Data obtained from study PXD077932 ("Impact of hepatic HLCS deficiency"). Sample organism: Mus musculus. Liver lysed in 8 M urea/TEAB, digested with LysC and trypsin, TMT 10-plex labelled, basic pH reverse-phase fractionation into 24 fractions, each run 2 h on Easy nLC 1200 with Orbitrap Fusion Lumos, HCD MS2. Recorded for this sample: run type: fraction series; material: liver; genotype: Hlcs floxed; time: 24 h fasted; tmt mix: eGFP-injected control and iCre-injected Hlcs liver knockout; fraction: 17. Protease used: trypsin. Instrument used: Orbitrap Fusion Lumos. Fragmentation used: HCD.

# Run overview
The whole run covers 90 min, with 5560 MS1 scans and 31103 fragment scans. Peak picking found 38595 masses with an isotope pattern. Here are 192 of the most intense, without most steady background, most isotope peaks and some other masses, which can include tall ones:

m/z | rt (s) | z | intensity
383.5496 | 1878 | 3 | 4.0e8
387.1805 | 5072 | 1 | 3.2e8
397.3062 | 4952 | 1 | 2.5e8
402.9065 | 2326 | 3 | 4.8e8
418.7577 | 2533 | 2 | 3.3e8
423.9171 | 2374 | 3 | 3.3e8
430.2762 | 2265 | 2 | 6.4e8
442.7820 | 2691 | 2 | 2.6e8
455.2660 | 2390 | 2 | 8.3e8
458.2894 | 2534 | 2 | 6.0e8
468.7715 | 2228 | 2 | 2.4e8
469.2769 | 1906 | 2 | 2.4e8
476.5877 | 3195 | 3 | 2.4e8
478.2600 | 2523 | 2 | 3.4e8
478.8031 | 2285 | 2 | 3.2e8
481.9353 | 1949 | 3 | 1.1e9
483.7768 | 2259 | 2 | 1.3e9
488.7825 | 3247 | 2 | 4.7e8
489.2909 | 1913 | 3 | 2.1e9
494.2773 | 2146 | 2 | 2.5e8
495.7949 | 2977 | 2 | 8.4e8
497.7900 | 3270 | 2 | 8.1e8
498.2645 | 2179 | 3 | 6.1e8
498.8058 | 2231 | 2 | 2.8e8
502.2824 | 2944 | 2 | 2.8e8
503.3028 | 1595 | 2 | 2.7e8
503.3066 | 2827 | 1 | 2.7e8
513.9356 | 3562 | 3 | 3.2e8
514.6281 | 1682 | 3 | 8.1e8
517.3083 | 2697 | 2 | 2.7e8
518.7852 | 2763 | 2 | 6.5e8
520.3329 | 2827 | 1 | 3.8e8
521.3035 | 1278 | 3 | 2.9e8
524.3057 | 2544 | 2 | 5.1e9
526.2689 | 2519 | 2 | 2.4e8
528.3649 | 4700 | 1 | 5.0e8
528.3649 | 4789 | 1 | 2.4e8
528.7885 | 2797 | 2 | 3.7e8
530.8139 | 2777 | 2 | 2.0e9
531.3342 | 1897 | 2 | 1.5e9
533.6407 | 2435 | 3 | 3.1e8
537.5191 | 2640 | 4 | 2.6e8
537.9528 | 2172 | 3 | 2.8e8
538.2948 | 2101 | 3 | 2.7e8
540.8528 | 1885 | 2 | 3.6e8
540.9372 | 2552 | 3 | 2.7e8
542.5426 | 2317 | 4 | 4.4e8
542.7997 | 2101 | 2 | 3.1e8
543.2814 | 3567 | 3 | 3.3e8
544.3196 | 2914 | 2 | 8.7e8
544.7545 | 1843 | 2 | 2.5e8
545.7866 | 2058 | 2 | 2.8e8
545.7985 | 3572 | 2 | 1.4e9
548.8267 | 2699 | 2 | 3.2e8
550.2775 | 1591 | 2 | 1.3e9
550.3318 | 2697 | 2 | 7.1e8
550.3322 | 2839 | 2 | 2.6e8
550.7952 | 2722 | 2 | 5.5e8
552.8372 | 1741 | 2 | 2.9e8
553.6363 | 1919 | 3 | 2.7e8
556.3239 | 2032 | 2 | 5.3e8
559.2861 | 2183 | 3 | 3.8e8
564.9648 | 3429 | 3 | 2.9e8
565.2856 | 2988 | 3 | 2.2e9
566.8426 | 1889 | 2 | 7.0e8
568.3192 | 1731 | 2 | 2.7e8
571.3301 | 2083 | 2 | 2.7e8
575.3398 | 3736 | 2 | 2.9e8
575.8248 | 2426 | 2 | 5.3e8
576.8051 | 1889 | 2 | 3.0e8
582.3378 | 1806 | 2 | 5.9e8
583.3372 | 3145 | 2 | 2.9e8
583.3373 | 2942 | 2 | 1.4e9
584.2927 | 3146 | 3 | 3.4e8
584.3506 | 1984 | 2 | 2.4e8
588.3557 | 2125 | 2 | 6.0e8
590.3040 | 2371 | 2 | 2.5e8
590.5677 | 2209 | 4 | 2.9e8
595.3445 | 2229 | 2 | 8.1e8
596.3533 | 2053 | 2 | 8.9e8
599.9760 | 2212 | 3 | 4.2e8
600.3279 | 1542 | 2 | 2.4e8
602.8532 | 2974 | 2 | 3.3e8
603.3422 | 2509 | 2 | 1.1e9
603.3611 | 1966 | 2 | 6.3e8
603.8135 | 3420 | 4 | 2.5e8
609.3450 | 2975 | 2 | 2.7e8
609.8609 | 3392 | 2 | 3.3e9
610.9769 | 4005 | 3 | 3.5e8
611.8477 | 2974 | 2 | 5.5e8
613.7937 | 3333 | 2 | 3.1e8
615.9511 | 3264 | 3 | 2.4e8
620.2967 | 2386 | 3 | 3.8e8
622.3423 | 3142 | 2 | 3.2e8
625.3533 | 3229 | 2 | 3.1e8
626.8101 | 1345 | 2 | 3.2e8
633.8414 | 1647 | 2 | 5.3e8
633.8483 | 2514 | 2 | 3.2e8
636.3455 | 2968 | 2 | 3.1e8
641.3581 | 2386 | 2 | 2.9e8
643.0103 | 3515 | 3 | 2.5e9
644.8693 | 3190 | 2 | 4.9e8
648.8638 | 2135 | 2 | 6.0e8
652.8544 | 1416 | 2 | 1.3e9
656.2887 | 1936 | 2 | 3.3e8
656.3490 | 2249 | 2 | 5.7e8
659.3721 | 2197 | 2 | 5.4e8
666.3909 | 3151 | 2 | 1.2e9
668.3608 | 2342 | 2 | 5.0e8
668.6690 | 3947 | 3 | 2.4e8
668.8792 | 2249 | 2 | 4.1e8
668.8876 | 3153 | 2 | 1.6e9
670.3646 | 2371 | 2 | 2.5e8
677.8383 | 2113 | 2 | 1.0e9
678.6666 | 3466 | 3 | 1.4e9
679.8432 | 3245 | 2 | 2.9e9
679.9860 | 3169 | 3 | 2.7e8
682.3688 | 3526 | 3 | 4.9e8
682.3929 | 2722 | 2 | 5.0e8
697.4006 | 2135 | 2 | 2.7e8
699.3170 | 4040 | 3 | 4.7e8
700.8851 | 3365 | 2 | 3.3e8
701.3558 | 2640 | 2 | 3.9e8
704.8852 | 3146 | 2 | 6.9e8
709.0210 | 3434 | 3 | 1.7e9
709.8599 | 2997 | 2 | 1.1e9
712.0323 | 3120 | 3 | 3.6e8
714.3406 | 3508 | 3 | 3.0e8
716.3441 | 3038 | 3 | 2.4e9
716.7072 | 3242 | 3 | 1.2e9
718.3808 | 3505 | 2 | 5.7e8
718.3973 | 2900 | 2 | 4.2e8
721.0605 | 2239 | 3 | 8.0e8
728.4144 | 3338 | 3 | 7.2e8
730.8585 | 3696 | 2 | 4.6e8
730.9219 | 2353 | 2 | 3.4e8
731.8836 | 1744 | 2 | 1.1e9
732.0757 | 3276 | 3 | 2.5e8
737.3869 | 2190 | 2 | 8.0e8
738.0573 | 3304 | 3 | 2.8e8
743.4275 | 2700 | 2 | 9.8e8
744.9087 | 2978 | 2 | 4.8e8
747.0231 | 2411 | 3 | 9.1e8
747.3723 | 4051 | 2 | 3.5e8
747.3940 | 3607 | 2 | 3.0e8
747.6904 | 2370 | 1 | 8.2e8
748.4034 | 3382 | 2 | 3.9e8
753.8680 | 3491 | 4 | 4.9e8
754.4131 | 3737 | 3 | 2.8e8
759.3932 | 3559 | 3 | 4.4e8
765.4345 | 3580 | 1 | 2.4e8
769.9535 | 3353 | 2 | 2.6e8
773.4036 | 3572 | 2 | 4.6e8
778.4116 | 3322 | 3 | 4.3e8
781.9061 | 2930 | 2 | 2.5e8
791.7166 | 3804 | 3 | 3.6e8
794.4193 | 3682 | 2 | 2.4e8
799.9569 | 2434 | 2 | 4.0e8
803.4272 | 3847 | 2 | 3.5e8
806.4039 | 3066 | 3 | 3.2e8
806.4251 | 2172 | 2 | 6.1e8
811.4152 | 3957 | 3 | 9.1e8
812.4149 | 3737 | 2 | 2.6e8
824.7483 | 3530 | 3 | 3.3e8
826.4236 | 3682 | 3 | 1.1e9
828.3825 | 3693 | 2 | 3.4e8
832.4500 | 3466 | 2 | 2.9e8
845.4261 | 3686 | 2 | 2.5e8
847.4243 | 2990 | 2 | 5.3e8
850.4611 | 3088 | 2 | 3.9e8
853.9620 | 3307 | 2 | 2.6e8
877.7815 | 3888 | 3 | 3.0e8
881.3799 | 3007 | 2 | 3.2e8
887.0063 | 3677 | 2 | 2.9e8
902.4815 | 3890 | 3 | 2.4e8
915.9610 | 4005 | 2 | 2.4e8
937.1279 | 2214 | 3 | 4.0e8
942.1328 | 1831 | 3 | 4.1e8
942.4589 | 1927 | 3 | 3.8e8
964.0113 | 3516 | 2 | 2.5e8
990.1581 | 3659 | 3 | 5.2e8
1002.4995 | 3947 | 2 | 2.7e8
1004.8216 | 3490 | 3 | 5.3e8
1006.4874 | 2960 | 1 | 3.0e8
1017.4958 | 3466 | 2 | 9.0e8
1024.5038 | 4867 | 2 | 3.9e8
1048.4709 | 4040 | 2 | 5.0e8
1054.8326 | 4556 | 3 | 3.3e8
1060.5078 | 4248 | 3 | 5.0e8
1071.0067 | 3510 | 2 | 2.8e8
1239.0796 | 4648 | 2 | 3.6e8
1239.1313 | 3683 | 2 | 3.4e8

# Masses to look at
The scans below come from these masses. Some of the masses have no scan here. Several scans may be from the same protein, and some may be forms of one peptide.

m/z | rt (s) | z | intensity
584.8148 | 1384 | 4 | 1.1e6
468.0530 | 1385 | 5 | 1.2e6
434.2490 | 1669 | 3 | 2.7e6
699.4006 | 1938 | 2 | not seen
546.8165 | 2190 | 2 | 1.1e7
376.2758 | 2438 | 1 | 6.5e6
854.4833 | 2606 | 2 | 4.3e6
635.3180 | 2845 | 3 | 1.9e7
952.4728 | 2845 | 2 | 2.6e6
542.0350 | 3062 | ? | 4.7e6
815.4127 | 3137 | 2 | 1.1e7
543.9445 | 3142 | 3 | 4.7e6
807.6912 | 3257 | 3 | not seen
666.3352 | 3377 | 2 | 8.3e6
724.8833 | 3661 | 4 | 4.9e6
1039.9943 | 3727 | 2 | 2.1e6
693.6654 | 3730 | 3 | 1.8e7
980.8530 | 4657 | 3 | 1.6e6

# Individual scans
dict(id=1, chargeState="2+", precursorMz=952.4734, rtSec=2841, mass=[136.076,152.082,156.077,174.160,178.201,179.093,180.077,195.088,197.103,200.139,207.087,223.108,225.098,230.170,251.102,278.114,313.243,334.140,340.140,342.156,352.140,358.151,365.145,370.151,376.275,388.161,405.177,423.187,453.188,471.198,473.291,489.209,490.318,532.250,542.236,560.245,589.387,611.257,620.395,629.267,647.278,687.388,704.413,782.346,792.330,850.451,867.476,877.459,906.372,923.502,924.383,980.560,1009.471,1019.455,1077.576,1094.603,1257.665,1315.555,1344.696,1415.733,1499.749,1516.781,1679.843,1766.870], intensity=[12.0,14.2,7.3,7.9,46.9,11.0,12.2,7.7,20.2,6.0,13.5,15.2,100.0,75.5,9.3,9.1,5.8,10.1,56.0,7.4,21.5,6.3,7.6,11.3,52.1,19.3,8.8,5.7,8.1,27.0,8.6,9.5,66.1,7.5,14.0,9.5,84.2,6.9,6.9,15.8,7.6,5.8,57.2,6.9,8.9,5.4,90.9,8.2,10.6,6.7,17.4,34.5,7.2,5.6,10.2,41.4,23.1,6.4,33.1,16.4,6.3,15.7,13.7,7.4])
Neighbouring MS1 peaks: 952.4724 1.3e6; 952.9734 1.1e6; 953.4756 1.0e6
Likeliest peptide: HSYTASYNIYDVNK[+229.1629] (confidence 0.99)
Protein: Dipeptidyl peptidase 4 (Dpp4, P28843)
Marked peaks: 136.08 Imm-Y | 197.10 a2 | 207.09 b2-H2O | 223.11 internal SY-CO | 225.10 b2 | 230.17 cleaved tag | 251.10 internal SY | 278.11 internal YN | 365.15 internal SYN | 370.15 b3-H2O | 376.28 y1 | 388.16 b3 | 423.19 internal SYTA | 471.20 b4-H2O | 473.29 y2-NH3 | 489.21 b4 | 490.32 y2 | 532.25 a5 | 542.24 b5-H2O | 560.25 b5 | 589.39 y3 | 629.27 b6-H2O | 647.28 b6 | 687.39 y4-NH3 | 704.41 y4 | 792.33 b7-H2O | 850.45 y5-NH3 | 867.48 y5 | 906.37 b8-H2O | 924.38 b8 | 980.56 y6 | 1019.46 b9-H2O | 1077.58 y7-NH3 | 1094.60 y7 | 1257.67 y8 | 1315.56 b11 | 1344.70 y9 | 1415.73 y10 | 1499.75 y11-NH3 | 1516.78 y11 | 1679.84 y12 | 1766.87 y13

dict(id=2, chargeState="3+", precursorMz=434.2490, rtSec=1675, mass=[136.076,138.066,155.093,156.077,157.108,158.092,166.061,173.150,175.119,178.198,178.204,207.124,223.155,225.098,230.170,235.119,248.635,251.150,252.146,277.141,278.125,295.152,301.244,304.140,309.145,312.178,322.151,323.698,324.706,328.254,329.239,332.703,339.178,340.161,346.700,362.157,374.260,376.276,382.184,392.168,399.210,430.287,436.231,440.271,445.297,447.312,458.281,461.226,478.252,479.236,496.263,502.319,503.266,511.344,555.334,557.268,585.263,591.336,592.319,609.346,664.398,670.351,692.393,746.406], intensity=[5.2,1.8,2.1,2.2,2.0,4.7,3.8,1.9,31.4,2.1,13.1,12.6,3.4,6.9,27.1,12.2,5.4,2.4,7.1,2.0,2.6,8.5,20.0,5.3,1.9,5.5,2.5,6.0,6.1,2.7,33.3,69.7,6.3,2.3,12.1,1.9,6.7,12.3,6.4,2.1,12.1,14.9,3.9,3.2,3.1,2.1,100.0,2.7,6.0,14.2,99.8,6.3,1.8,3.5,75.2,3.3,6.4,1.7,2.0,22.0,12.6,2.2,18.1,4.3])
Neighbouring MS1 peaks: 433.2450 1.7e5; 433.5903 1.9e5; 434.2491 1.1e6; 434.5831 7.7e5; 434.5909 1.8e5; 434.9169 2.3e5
Likeliest peptide: [+229.1629]-VEPHLPSHR (confidence 0.99)
Protein: Dipeptidyl peptidase 4 (Dpp4, P28843)
Marked peaks: 157.11 y1-H2O | 158.09 y1-NH3 | 175.12 y1 | 207.12 internal PH-CO | 223.16 internal HL-CO | 225.10 internal SH | 230.17 cleaved tag | 235.12 internal PH | 248.64 y4^2 | 251.15 internal HL | 295.15 y2-NH3 | 301.24 a1 | 304.14 internal PSH-H2O | 312.18 y2 | 322.15 internal PSH | 329.24 b1 | 346.70 b4^2 | 382.18 y3-NH3 | 399.21 y3 | 430.29 a2 | 440.27 b2-H2O | 458.28 b2 | 478.25 y4-H2O | 479.24 y4-NH3 | 496.26 y4 | 555.33 b3 | 591.34 y5-H2O | 592.32 y5-NH3 | 609.35 y5 | 664.40 a4 | 692.39 b4 | 746.41 y6

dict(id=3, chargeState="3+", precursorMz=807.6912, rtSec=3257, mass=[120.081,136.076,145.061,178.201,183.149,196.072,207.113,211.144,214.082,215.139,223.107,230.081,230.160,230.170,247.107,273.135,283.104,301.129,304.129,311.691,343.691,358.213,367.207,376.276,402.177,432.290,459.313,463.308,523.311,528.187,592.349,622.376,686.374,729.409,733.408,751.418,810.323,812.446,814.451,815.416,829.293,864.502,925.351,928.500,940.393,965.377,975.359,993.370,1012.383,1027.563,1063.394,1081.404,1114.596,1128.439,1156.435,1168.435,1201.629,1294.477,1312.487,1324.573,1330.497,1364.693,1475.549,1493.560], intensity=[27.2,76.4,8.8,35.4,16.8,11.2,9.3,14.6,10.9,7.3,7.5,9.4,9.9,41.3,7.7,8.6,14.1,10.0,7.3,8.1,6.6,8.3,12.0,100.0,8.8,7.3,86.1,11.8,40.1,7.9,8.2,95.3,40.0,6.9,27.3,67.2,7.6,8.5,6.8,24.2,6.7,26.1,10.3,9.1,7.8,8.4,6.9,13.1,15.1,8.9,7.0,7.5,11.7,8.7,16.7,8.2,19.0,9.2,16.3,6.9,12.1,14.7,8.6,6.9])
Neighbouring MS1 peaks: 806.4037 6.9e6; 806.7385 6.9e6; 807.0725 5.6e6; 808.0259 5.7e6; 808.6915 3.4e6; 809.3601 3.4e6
Likeliest peptide: GSSSFEC[+57.0215]THYSSYLEYM[+15.9949]K[+229.1629] (confidence 0.99)
Protein: Catechol O-methyltransferase (Comt, O88587)
Marked peaks: 120.08 Imm-F | 136.08 Imm-Y | 145.06 b2 | 214.08 b3-H2O | 230.17 cleaved tag | 311.69 y3-CH4SO^2 | 343.69 y3^2 | 376.28 y1 | 402.18 internal THY | 459.31 y2-CH4SO | 523.31 y2 | 528.19 internal EC[+57.0215]TH | 622.38 y3-CH4SO | 686.37 y3 | 751.42 y4-CH4SO | 815.42 y4 | 864.50 y5-CH4SO | 928.50 y5 | 965.38 a9 | 975.36 b9-H2O | 993.37 b9 | 1027.56 y6-CH4SO | 1114.60 y7-CH4SO | 1128.44 a10 | 1156.44 b10 | 1201.63 y8-CH4SO | 1312.49 b12-H2O | 1330.50 b12 | 1364.69 y9-CH4SO | 1475.55 b13-H2O | 1493.56 b13

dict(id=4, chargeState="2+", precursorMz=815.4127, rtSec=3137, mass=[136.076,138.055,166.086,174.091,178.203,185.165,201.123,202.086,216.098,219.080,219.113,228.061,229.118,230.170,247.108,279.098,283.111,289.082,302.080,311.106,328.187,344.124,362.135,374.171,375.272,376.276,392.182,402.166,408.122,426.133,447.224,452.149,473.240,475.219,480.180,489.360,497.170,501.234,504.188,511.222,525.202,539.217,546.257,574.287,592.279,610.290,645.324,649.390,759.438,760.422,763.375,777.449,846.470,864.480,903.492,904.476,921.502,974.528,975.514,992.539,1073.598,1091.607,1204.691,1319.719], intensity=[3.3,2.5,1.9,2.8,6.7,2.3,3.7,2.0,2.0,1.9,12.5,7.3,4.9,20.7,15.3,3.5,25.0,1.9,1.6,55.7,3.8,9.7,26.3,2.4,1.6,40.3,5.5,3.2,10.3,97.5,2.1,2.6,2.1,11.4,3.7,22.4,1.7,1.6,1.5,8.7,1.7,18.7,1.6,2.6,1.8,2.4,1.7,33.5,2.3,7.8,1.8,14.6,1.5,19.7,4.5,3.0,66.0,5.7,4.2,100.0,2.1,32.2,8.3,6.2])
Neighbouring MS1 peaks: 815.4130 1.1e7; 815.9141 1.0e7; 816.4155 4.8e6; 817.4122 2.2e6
Likeliest peptide: M[+15.9949]YDLVAGSQC[+57.0215]LK[+229.1629] (confidence 0.99)
Protein: Glycerol-3-phosphate dehydrogenase, mitochondrial (Gpd2, Q64521)
Marked peaks: 136.08 Imm-Y | 201.12 internal DL-CO | 216.10 internal SQ | 229.12 internal DL | 230.17 cleaved tag | 247.11 b2-CH4SO | 279.10 internal YD | 283.11 a2 | 311.11 b2 | 328.19 internal DLV | 362.14 b3-CH4SO | 376.28 y1 | 392.18 internal YDL | 408.12 b3-H2O | 426.13 b3 | 475.22 b4-CH4SO | 489.36 y2 | 511.22 a4 | 539.22 b4 | 574.29 b5-CH4SO | 645.32 b6-CH4SO | 649.39 y3 | 759.44 y4-H2O | 760.42 y4-NH3 | 777.45 y4 | 846.47 y5-H2O | 864.48 y5 | 903.49 y6-H2O | 904.48 y6-NH3 | 921.50 y6 | 974.53 y7-H2O | 975.51 y7-NH3 | 992.54 y7 | 1073.60 y8-H2O | 1091.61 y8 | 1204.69 y9 | 1319.72 y10

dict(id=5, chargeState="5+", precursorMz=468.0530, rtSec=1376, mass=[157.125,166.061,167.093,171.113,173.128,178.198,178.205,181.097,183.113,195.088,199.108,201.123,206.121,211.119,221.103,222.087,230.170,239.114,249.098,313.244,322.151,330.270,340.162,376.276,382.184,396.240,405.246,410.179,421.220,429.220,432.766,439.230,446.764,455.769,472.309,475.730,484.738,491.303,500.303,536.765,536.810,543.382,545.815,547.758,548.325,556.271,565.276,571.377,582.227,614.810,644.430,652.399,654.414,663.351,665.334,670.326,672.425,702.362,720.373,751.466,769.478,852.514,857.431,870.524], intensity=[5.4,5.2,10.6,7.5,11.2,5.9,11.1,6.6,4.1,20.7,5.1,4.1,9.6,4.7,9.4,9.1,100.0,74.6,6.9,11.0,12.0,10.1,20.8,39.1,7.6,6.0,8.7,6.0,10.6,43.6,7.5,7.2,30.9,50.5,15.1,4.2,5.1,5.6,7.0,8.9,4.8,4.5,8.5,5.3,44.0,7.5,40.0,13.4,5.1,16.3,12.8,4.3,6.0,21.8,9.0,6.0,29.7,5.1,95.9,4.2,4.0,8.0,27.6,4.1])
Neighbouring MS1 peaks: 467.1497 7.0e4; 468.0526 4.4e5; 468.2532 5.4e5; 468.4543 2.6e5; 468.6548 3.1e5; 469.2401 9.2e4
Likeliest peptide: THTVNK[+229.1629]PTVGSQHGDGDK[+229.1629] (confidence 0.99)
Protein: Cordon-bleu protein-like 1 (Cobll1, Q3UMF0)
Marked peaks: 167.09 internal HG-CO | 171.11 internal PT-CO | 173.13 internal TV-CO | 181.10 internal PT-H2O | 183.11 internal TV-H2O | 195.09 internal HG | 199.11 internal PT | 201.12 internal TV | 211.12 a2 | 221.10 b2-H2O | 230.17 cleaved tag | 239.11 b2 | 322.15 b3-H2O | 340.16 b3 | 376.28 y1 | 410.18 internal GSQH | 421.22 b4-H2O | 429.22 y6^2 | 439.23 b4 | 446.76 b6-H2O^2 | 455.77 b6^2 | 472.31 internal NK[+229.1629] | 484.74 y7-NH3^2 | 491.30 y2 | 536.77 y8^2 | 545.82 b8-H2O^2 | 548.33 y3 | 556.27 y9-H2O^2 | 565.28 y9^2 | 571.38 internal VNK[+229.1629] | 614.81 y10^2 | 663.35 y4 | 665.33 y11^2 | 672.43 internal TVNK[+229.1629] | 702.36 y5-H2O | 720.37 y5 | 857.43 y6

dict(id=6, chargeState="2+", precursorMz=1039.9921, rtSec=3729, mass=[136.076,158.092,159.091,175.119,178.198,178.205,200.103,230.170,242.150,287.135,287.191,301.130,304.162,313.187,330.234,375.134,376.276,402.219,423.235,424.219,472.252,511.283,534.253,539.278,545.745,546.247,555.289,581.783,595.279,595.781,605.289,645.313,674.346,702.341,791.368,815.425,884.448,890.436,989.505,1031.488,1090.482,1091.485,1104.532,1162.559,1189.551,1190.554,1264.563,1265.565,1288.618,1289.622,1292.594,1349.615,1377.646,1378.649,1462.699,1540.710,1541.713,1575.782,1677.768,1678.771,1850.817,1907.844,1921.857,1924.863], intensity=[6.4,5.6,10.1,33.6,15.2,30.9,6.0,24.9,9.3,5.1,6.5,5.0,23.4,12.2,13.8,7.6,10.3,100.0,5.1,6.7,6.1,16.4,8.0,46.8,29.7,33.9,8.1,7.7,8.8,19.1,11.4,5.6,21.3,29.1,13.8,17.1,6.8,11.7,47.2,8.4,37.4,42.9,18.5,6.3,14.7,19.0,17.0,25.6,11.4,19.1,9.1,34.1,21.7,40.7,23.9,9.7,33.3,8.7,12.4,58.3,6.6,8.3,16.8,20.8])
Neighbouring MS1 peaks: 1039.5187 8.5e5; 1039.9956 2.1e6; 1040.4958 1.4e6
Likeliest peptide: [+229.1629]-GDHYLC[+57.0215]DVVWATEER (confidence 0.99)
Protein: Dipeptidyl peptidase 4 (Dpp4, P28843)
Marked peaks: 136.08 Imm-Y | 158.09 y1-NH3 | 159.09 Imm-W | 175.12 y1 | 230.17 cleaved tag | 287.14 y2-NH3 | 287.19 b1 | 301.13 internal HY | 304.16 y2 | 375.13 internal C[+57.0215]DV | 402.22 b2 | 511.28 a3 | 534.25 y4 | 539.28 b3 | 545.75 b7^2 | 546.25 b7^2 13C | 595.28 b8^2 | 605.29 y5 | 674.35 a4 | 702.34 b4 | 791.37 y6 | 815.43 b5 | 890.44 y7 | 989.51 y8 | 1031.49 prec-NH3^2 | 1090.48 b7 | 1091.49 b7 13C | 1104.53 y9 | 1189.55 b8 | 1190.55 b8 13C | 1264.56 y10 | 1265.57 y10 13C | 1288.62 b9 | 1377.65 y11 | 1540.71 y12 | 1677.77 y13

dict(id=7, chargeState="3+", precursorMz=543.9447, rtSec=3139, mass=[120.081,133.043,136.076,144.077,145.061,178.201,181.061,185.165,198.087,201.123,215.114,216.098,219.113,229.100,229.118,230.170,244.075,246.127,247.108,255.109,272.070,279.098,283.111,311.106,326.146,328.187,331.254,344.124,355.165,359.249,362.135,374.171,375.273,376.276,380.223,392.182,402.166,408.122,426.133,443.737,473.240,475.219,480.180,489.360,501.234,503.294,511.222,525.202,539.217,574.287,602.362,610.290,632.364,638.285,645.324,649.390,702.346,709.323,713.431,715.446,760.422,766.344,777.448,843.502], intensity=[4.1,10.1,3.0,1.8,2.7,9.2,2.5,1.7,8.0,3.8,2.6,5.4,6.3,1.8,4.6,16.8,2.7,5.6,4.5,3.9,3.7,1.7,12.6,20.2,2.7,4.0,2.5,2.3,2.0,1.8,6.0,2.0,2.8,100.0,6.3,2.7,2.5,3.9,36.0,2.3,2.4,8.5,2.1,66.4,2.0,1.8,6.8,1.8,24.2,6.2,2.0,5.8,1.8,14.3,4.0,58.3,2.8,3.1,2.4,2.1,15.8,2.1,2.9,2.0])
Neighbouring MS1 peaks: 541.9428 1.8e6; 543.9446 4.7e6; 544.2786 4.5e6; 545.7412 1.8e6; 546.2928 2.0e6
The same neutral mass as scan 4, at another charge and at about the same time. The peaks in common include that scan's b2, b3, b4, y1, y2, y3 and y4.
Likeliest peptide: M[+15.9949]YDLVAGSQC[+57.0215]LK[+229.1629] (confidence 0.99)
Protein: Glycerol-3-phosphate dehydrogenase, mitochondrial (Gpd2, Q64521)
Marked peaks: 133.04 Imm-C(cam) | 136.08 Imm-Y | 145.06 internal GS | 198.09 internal SQ-H2O | 201.12 internal DL-CO | 216.10 internal SQ | 229.12 internal DL | 230.17 cleaved tag | 247.11 b2-CH4SO | 279.10 internal YD | 283.11 a2 | 311.11 b2 | 328.19 internal DLV | 359.25 y1-NH3 | 362.14 b3-CH4SO | 376.28 y1 | 392.18 internal YDL | 408.12 b3-H2O | 426.13 b3 | 475.22 b4-CH4SO | 489.36 y2 | 511.22 a4 | 539.22 b4 | 574.29 b5-CH4SO | 610.29 a5 | 632.36 y3-NH3 | 638.29 b5 | 645.32 b6-CH4SO | 649.39 y3 | 702.35 b7-CH4SO | 709.32 b6 | 760.42 y4-NH3 | 766.34 b7 | 777.45 y4

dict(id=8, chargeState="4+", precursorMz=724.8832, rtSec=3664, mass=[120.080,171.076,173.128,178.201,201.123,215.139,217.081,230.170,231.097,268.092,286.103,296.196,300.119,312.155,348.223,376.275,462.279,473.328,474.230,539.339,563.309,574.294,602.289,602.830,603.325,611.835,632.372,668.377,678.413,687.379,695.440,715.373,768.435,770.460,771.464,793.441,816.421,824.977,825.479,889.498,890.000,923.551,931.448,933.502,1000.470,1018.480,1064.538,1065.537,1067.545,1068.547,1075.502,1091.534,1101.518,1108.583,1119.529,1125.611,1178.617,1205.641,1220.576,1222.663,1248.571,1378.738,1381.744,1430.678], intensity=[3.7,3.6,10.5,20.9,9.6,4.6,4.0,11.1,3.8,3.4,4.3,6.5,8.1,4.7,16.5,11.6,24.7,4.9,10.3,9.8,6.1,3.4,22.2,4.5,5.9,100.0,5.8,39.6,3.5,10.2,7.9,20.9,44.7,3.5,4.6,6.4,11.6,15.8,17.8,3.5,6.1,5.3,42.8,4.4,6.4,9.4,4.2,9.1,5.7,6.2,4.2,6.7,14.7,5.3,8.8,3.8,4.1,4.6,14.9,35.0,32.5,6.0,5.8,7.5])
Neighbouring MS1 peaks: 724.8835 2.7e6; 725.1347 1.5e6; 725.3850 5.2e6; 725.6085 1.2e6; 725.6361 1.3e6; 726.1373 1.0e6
Likeliest peptide: SRTEQLTDSTEISLLPSDIDRYK[+229.1629] (confidence 0.99)
Protein: Glycerol-3-phosphate dehydrogenase, mitochondrial (Gpd2, Q64521)
Marked peaks: 173.13 internal IS-CO | 201.12 internal IS | 215.14 internal LT | 217.08 internal TD | 230.17 cleaved tag | 231.10 internal TE | 300.12 internal PSD | 348.22 y3^2 | 376.28 y1 | 462.28 y5^2 | 474.23 b4 | 539.34 y2 | 563.31 y7^2 | 574.29 a5 | 602.29 b5 | 602.83 y8-H2O^2 | 603.33 y8-NH3^2 | 611.84 y8^2 | 668.38 y9^2 | 678.41 y3-NH3 | 687.38 a6 | 695.44 y3 | 715.37 b6 | 768.44 y11^2 | 793.44 y4-NH3 | 816.42 b7 | 824.98 y12^2 | 825.48 y12^2 13C | 889.50 y13^2 | 890.00 y13^2 13C | 923.55 y5 | 931.45 b8 | 1000.47 b9-H2O | 1018.48 b9 | 1091.53 a10 | 1101.52 b10-H2O | 1108.58 y7-NH3 | 1119.53 b10 | 1125.61 y7 | 1205.64 y8-NH3 | 1220.58 a11 | 1222.66 y8 | 1248.57 b11 | 1430.68 b13-H2O

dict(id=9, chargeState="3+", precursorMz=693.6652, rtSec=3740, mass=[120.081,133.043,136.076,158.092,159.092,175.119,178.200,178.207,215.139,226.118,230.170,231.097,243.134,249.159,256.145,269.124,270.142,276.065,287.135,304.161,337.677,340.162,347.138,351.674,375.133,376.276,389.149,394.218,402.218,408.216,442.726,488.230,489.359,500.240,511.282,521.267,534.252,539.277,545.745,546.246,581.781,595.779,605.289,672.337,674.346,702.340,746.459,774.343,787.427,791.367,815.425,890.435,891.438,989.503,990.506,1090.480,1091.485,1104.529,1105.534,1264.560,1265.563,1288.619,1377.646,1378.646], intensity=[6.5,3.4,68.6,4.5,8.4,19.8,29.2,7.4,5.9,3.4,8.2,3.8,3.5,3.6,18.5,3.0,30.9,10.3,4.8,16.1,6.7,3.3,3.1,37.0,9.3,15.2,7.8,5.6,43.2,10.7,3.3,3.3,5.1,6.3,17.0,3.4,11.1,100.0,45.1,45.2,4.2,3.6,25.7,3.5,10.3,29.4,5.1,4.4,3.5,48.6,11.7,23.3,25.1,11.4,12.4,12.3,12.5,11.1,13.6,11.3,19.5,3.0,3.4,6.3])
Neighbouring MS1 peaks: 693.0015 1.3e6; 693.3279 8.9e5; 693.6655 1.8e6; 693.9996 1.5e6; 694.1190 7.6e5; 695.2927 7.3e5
The same neutral mass as scan 6, in a different charge state and at about the same time. Shared peaks include scan 6's y4, y5, y6, y7, y8, y9, y10 and y11.
Likeliest peptide: [+229.1629]-GDHYLC[+57.0215]DVVWATEER (confidence 0.99)
Protein: Dipeptidyl peptidase 4 (Dpp4, P28843)
Marked peaks: 133.04 Imm-C(cam) | 136.08 Imm-Y | 158.09 y1-NH3 | 159.09 Imm-W | 175.12 y1 | 230.17 cleaved tag | 231.10 internal TE | 270.14 b3^2 | 276.07 internal C[+57.0215]D | 287.14 y2-NH3 | 304.16 y2 | 351.67 b4^2 | 375.13 internal C[+57.0215]DV | 389.15 internal LC[+57.0215]D | 402.22 b2 | 408.22 b5^2 | 488.23 b6^2 | 511.28 a3 | 521.27 b3-H2O | 534.25 y4 | 539.28 b3 | 545.75 b7^2 | 546.25 b7^2 13C | 605.29 y5 | 674.35 a4 | 702.34 b4 | 774.34 y6-NH3 | 787.43 a5 | 791.37 y6 | 815.43 b5 | 890.44 y7 | 891.44 y7 13C | 989.50 y8 | 990.51 y8 13C | 1090.48 b7 | 1091.49 b7 13C | 1104.53 y9 | 1105.53 y9 13C | 1264.56 y10 | 1288.62 b9 | 1377.65 y11

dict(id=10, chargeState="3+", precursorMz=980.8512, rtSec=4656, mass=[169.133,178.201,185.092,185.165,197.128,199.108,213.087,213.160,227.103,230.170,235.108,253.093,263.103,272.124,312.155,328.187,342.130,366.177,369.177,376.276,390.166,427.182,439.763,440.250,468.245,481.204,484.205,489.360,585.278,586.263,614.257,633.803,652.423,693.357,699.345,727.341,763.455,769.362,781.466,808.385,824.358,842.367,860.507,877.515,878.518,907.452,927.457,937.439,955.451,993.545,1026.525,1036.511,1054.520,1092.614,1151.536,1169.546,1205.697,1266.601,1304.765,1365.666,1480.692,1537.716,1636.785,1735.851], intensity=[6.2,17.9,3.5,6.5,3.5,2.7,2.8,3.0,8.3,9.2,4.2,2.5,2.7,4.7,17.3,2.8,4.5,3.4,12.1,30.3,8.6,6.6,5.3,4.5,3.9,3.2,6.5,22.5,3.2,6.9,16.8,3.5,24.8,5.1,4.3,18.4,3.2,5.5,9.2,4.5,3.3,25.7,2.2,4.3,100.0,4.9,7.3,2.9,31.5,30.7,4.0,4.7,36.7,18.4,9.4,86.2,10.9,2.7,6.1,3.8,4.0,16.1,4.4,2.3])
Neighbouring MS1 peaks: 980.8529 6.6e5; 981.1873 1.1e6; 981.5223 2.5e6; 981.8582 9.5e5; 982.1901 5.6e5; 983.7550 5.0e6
Likeliest peptide: DFVDHIDLVDPVDGVVLVDPEYLK[+229.1629] (confidence 0.99)
Protein: Beta-arrestin-1 (Arrb1, Q8BWG8)
Marked peaks: 169.13 internal PV-CO | 185.09 internal DP-CO | 185.17 internal LV-CO | 197.13 internal PV | 199.11 internal PE-CO | 213.09 internal DP | 213.16 internal LV | 227.10 internal PE | 230.17 cleaved tag | 235.11 a2 | 253.09 internal DH | 263.10 b2 | 272.12 internal VDG | 312.16 internal VDP | 328.19 internal DLV | 342.13 internal DPE | 366.18 internal DHI | 369.18 internal PVDG | 376.28 y1 | 390.17 internal PEY | 427.18 internal DPVD | 439.76 y5^2 | 468.25 internal PVDGV | 481.20 internal DHID | 489.36 y2 | 585.28 b10^2 | 586.26 a5 | 614.26 b5 | 633.80 b11^2 | 652.42 y3 | 699.35 a6 | 727.34 b6 | 763.46 y4-H2O | 769.36 b14^2 | 781.47 y4 | 824.36 b7-H2O | 842.37 b7 | 860.51 y5-H2O | 878.52 y5 | 927.46 a8 | 937.44 b8-H2O | 955.45 b8 | 993.55 y6 | 1026.53 a9 | 1036.51 b9-H2O | 1054.52 b9 | 1092.61 y7 | 1151.54 b10-H2O | 1169.55 b10 | 1205.70 y8 | 1266.60 b11 | 1304.77 y9 | 1365.67 b12 | 1480.69 b13 | 1537.72 b14 | 1636.79 b15 | 1735.85 b16

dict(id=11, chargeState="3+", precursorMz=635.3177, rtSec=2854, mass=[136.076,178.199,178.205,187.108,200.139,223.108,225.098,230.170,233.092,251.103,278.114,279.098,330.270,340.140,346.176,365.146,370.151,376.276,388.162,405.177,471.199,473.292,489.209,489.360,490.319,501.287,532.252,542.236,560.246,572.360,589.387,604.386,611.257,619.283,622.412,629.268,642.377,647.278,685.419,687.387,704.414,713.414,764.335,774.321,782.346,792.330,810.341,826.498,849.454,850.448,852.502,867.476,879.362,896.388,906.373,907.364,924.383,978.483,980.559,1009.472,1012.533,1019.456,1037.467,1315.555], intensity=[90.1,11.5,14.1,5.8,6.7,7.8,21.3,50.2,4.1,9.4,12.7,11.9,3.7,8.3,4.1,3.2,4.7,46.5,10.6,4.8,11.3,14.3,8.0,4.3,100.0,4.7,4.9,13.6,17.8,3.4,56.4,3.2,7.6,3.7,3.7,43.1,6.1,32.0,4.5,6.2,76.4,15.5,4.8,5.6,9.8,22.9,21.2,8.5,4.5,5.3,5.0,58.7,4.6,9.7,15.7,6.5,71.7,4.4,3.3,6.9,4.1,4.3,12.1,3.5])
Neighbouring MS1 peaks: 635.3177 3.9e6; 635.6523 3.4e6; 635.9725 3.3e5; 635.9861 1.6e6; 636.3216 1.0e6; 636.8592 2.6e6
Same neutral mass as scan 1, in a different charge state and at about the same time. Recurring here: scan 1's b8, b11, y1, y2, y3, y4, y5 and y6.
Likeliest peptide: HSYTASYNIYDVNK[+229.1629] (confidence 0.99)
Protein: Dipeptidyl peptidase 4 (Dpp4, P28843)
Marked peaks: 136.08 Imm-Y | 223.11 internal SY-CO | 225.10 b2 | 230.17 cleaved tag | 233.09 internal SY-H2O | 251.10 internal SY | 278.11 internal YN | 279.10 internal YD | 365.15 internal SYN | 370.15 b3-H2O | 376.28 y1 | 388.16 b3 | 471.20 b4-H2O | 473.29 y2-NH3 | 489.21 b4 | 490.32 y2 | 532.25 a5 | 542.24 b5-H2O | 560.25 b5 | 572.36 y3-NH3 | 589.39 y3 | 619.28 a6 | 629.27 b6-H2O | 647.28 b6 | 687.39 y4-NH3 | 704.41 y4 | 782.35 a7 | 792.33 b7-H2O | 810.34 b7 | 850.45 y5-NH3 | 867.48 y5 | 896.39 a8 | 906.37 b8-H2O | 907.36 b8-NH3 | 924.38 b8 | 980.56 y6 | 1009.47 a9 | 1019.46 b9-H2O | 1037.47 b9 | 1315.56 b11

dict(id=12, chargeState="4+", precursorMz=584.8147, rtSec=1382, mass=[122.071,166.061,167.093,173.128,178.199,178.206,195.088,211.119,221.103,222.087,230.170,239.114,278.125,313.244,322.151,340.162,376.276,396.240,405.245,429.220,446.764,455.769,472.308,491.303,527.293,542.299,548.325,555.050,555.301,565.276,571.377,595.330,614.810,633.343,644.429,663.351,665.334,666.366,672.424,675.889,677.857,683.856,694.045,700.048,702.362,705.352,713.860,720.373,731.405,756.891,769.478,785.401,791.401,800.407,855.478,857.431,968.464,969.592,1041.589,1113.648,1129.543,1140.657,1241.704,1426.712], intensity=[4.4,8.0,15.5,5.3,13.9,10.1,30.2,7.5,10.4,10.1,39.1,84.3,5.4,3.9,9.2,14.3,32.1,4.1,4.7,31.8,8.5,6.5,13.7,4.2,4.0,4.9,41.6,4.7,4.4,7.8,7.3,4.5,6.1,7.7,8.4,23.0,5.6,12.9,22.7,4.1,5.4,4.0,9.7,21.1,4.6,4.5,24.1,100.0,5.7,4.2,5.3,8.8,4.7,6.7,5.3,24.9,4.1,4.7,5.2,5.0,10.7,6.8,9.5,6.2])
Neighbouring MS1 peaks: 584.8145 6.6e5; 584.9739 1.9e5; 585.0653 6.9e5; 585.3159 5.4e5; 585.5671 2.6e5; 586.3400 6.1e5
The same neutral mass as scan 5, in a different charge state and at about the same time. Shared peaks include that scan's y3, y4, y5, y6, y6^2, y9^2, y10^2 and y11^2.
Likeliest peptide: THTVNK[+229.1629]PTVGSQHGDGDK[+229.1629] (confidence 0.99)
Protein: Cordon-bleu protein-like 1 (Cobll1, Q3UMF0)
Marked peaks: 167.09 internal HG-CO | 195.09 internal HG | 211.12 a2 | 221.10 b2-H2O | 230.17 cleaved tag | 239.11 b2 | 322.15 b3-H2O | 340.16 b3 | 376.28 y1 | 429.22 y6^2 | 446.76 b6-H2O^2 | 455.77 b6^2 | 472.31 internal NK[+229.1629] | 491.30 y2 | 548.33 y3 | 565.28 y9^2 | 571.38 internal VNK[+229.1629] | 595.33 y13^3 | 614.81 y10^2 | 633.34 y14^3 | 663.35 y4 | 665.33 y11^2 | 666.37 y15^3 | 672.42 internal TVNK[+229.1629] | 700.05 y16^3 | 702.36 y5-H2O | 705.35 y12-NH3^2 | 713.86 y12^2 | 720.37 y5 | 731.41 b12-H2O^2 | 857.43 y6 | 968.46 y7-NH3 | 1129.54 y9 | 1426.71 y12

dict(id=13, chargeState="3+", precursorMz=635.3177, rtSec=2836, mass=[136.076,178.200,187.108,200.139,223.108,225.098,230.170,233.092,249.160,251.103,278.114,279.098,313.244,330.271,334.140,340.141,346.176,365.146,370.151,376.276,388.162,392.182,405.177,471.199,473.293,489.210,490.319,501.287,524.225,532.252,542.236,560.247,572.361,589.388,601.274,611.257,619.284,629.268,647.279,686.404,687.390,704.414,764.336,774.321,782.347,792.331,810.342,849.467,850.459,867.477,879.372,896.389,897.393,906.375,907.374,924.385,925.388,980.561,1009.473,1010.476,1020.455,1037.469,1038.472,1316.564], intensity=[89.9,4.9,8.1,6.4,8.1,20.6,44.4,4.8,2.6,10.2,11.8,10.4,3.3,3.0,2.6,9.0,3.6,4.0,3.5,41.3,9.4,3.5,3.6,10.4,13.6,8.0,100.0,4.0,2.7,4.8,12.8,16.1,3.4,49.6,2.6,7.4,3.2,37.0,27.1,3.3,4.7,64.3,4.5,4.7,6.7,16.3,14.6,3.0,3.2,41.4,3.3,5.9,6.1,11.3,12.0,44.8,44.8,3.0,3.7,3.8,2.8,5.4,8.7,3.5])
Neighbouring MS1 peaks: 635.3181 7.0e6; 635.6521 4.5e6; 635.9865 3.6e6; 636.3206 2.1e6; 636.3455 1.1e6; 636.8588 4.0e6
The same precursor as scan 11 and at about the same time. Shared peaks include that scan's b8, b9, y1, y2, y3, y4, y5 and y6.
Likeliest peptide: HSYTASYNIYDVNK[+229.1629] (confidence 0.99)
Protein: Dipeptidyl peptidase 4 (Dpp4, P28843)
Marked peaks: 136.08 Imm-Y | 223.11 internal SY-CO | 225.10 b2 | 230.17 cleaved tag | 233.09 internal SY-H2O | 251.10 internal SY | 278.11 internal YN | 279.10 internal YD | 365.15 internal SYN | 370.15 b3-H2O | 376.28 y1 | 388.16 b3 | 392.18 internal IYD | 471.20 b4-H2O | 473.29 y2-NH3 | 489.21 b4 | 490.32 y2 | 532.25 a5 | 542.24 b5-H2O | 560.25 b5 | 572.36 y3-NH3 | 589.39 y3 | 619.28 a6 | 629.27 b6-H2O | 647.28 b6 | 686.40 y4-H2O | 687.39 y4-NH3 | 704.41 y4 | 782.35 a7 | 792.33 b7-H2O | 810.34 b7 | 849.47 y5-H2O | 850.46 y5-NH3 | 867.48 y5 | 896.39 a8 | 897.39 a8 13C | 906.38 b8-H2O | 907.37 b8-H2O 13C | 924.39 b8 | 925.39 b8 13C | 980.56 y6 | 1009.47 a9 | 1010.48 a9 13C | 1037.47 b9

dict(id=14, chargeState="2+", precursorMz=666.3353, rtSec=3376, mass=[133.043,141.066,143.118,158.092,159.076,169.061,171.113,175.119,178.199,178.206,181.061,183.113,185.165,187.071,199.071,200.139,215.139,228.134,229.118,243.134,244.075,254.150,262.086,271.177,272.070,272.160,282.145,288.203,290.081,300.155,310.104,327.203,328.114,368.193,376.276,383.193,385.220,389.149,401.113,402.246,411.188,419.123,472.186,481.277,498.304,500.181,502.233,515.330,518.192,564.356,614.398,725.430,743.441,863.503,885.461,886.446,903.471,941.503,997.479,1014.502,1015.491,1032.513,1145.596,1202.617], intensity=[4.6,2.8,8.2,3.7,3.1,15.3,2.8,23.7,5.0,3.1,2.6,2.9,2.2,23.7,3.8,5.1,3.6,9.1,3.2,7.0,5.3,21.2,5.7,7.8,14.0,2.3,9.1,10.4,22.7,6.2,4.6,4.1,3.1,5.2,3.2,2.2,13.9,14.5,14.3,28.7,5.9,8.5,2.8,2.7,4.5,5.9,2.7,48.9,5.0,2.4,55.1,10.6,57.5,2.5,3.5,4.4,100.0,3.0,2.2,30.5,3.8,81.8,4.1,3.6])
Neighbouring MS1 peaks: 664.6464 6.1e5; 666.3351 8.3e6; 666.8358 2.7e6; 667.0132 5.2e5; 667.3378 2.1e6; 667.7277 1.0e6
Likeliest peptide: ADLEMQIENLR (confidence 0.85); else ADLEMQEINLR (confidence 0.10)
Protein: Keratin, type I cytoskeletal 16 (Krt16, Q9Z2K1) (or a close relative), a common contaminant
Marked peaks under the best match: 158.09 y1-NH3 | 159.08 a2 | 169.06 b2-H2O | 175.12 y1 | 187.07 b2 | 200.14 internal NL-CO | 215.14 internal LE-CO | 228.13 internal NL | 229.12 internal DL | 243.13 internal LE | 271.18 y2-NH3 | 272.16 a3 | 282.15 b3-H2O | 288.20 y2 | 300.16 b3 | 385.22 y3-NH3 | 389.15 internal EMQ | 402.25 y3 | 411.19 b4-H2O | 502.23 internal LEMQ | 885.46 y7-H2O | 886.45 y7-NH3 | 903.47 y7 | 1014.50 y8-H2O | 1015.49 y8-NH3 | 1032.51 y8 | 1145.60 y9

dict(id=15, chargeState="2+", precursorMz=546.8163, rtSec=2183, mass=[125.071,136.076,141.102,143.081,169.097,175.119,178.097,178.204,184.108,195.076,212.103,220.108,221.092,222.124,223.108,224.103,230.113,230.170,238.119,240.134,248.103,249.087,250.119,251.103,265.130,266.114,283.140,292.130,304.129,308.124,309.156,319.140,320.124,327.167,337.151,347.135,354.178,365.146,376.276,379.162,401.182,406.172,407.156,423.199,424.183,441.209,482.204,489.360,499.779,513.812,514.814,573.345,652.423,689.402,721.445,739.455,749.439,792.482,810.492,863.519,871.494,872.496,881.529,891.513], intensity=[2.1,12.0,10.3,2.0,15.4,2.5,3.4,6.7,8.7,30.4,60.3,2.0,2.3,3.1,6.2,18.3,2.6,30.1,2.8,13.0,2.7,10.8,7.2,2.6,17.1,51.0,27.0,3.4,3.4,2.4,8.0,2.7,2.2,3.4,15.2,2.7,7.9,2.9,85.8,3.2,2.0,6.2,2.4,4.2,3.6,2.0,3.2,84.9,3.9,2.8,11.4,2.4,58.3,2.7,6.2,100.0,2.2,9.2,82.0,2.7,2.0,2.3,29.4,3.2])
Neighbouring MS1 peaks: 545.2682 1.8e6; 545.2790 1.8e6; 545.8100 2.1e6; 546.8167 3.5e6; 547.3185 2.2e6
Likeliest peptide: NPAASYLK[+229.1629] (confidence 0.99)
Protein: Cordon-bleu protein-like 1 (Cobll1, Q3UMF0)
Marked peaks: 136.08 Imm-Y | 141.10 internal PA-CO | 143.08 internal AA | 169.10 internal PA | 184.11 a2 | 195.08 b2-NH3 | 212.10 b2 | 223.11 internal SY-CO | 230.11 internal AAS | 230.17 cleaved tag | 240.13 internal PAA | 251.10 internal SY | 265.13 b3-H2O | 266.11 b3-NH3 | 283.14 b3 | 327.17 internal PAAS | 337.15 b4-NH3 | 354.18 b4 | 376.28 y1 | 423.20 b5-H2O | 424.18 b5-NH3 | 441.21 b5 | 489.36 y2 | 652.42 y3 | 721.45 y4-H2O | 739.46 y4 | 792.48 y5-H2O | 810.49 y5 | 863.52 y6-H2O | 881.53 y6

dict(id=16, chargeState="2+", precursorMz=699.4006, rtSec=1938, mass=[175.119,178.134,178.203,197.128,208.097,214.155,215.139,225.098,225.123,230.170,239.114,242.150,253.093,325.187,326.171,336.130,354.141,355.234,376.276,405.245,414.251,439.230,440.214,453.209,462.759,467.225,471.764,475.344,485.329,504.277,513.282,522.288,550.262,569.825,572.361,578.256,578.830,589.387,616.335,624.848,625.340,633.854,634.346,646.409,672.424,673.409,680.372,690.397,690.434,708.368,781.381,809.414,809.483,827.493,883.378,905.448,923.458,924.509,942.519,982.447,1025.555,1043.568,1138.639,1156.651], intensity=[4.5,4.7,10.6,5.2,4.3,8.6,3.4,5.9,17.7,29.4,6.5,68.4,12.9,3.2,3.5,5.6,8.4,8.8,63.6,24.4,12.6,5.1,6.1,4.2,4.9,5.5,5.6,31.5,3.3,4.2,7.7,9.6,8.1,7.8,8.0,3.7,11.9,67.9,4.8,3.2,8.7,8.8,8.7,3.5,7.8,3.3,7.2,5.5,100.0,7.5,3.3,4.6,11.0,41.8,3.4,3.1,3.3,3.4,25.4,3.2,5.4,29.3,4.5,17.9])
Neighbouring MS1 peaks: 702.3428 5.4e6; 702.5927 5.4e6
Likeliest peptide: IQLTDHTNVK[+229.1629] (confidence 0.99)
Protein: Dipeptidyl peptidase 4 (Dpp4, P28843)
Marked peaks: 197.13 internal LT-H2O | 214.16 a2 | 215.14 internal LT | 225.10 internal DH-CO | 225.12 b2-NH3 | 230.17 cleaved tag | 239.11 internal HT | 242.15 b2 | 253.09 internal DH | 336.13 internal TDH-H2O | 354.14 internal TDH | 355.23 b3 | 376.28 y1 | 405.25 y5-H2O^2 | 414.25 y5^2 | 462.76 y6-H2O^2 | 467.23 internal LTDH | 471.76 y6^2 | 475.34 y2 | 513.28 y7-H2O^2 | 522.29 y7^2 | 569.83 y8-H2O^2 | 572.36 y3-NH3 | 578.83 y8^2 | 589.39 y3 | 633.85 y9-H2O^2 | 634.35 y9-NH3^2 | 672.42 y4-H2O | 673.41 y4-NH3 | 680.37 a6 | 690.40 prec-H2O^2 | 690.43 y4 | 708.37 b6 | 809.41 b7 | 809.48 y5-H2O | 827.49 y5 | 905.45 b8-H2O | 923.46 b8 | 924.51 y6-H2O | 942.52 y6 | 1025.56 y7-H2O | 1043.57 y7 | 1138.64 y8-H2O | 1156.65 y8

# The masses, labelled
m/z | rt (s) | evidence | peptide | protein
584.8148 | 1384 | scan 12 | THTVNK[+229.1629]PTVGSQHGDGDK[+229.1629] | Cobll1
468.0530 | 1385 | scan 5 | THTVNK[+229.1629]PTVGSQHGDGDK[+229.1629] | Cobll1
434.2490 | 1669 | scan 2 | [+229.1629]-VEPHLPSHR | Dpp4
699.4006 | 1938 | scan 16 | IQLTDHTNVK[+229.1629] | Dpp4
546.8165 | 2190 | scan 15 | NPAASYLK[+229.1629] | Cobll1
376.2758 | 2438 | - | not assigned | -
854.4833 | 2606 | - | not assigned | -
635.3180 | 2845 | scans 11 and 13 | HSYTASYNIYDVNK[+229.1629] | Dpp4
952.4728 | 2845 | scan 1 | HSYTASYNIYDVNK[+229.1629] | Dpp4
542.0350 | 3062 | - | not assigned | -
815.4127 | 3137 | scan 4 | M[+15.9949]YDLVAGSQC[+57.0215]LK[+229.1629] | Gpd2
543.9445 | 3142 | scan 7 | M[+15.9949]YDLVAGSQC[+57.0215]LK[+229.1629] | Gpd2
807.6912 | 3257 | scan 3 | GSSSFEC[+57.0215]THYSSYLEYM[+15.9949]K[+229.1629] | Comt
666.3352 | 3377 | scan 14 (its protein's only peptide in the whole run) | ADLEMQIENLR | Krt16 (or a close relative), a contaminant (rests on one peptide)
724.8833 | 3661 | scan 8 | SRTEQLTDSTEISLLPSDIDRYK[+229.1629] | Gpd2
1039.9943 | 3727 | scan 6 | [+229.1629]-GDHYLC[+57.0215]DVVWATEER | Dpp4
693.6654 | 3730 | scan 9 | [+229.1629]-GDHYLC[+57.0215]DVVWATEER | Dpp4
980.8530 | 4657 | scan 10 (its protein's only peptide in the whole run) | DFVDHIDLVDPVDGVVLVDPEYLK[+229.1629] | Arrb1 (rests on one peptide)

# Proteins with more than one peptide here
- Scans 1, 2, 6, 9, 11, 13 and 16: 4 peptides of Dipeptidyl peptidase 4 (Dpp4, P28843). These scans cover residues 120-133, 170-178, 290-304 and 428-437 of its 760 residues.
- Scans 4, 7 and 8: 2 peptides of Glycerol-3-phosphate dehydrogenase, mitochondrial (Gpd2, Q64521). These scans cover residues 179-190 and 607-629 of its 727 residues.
- Scans 5, 12 and 15: 2 peptides of Cordon-bleu protein-like 1 (Cobll1, Q3UMF0). These scans cover residues 778-785 and 1169-1186 of its 1273 residues.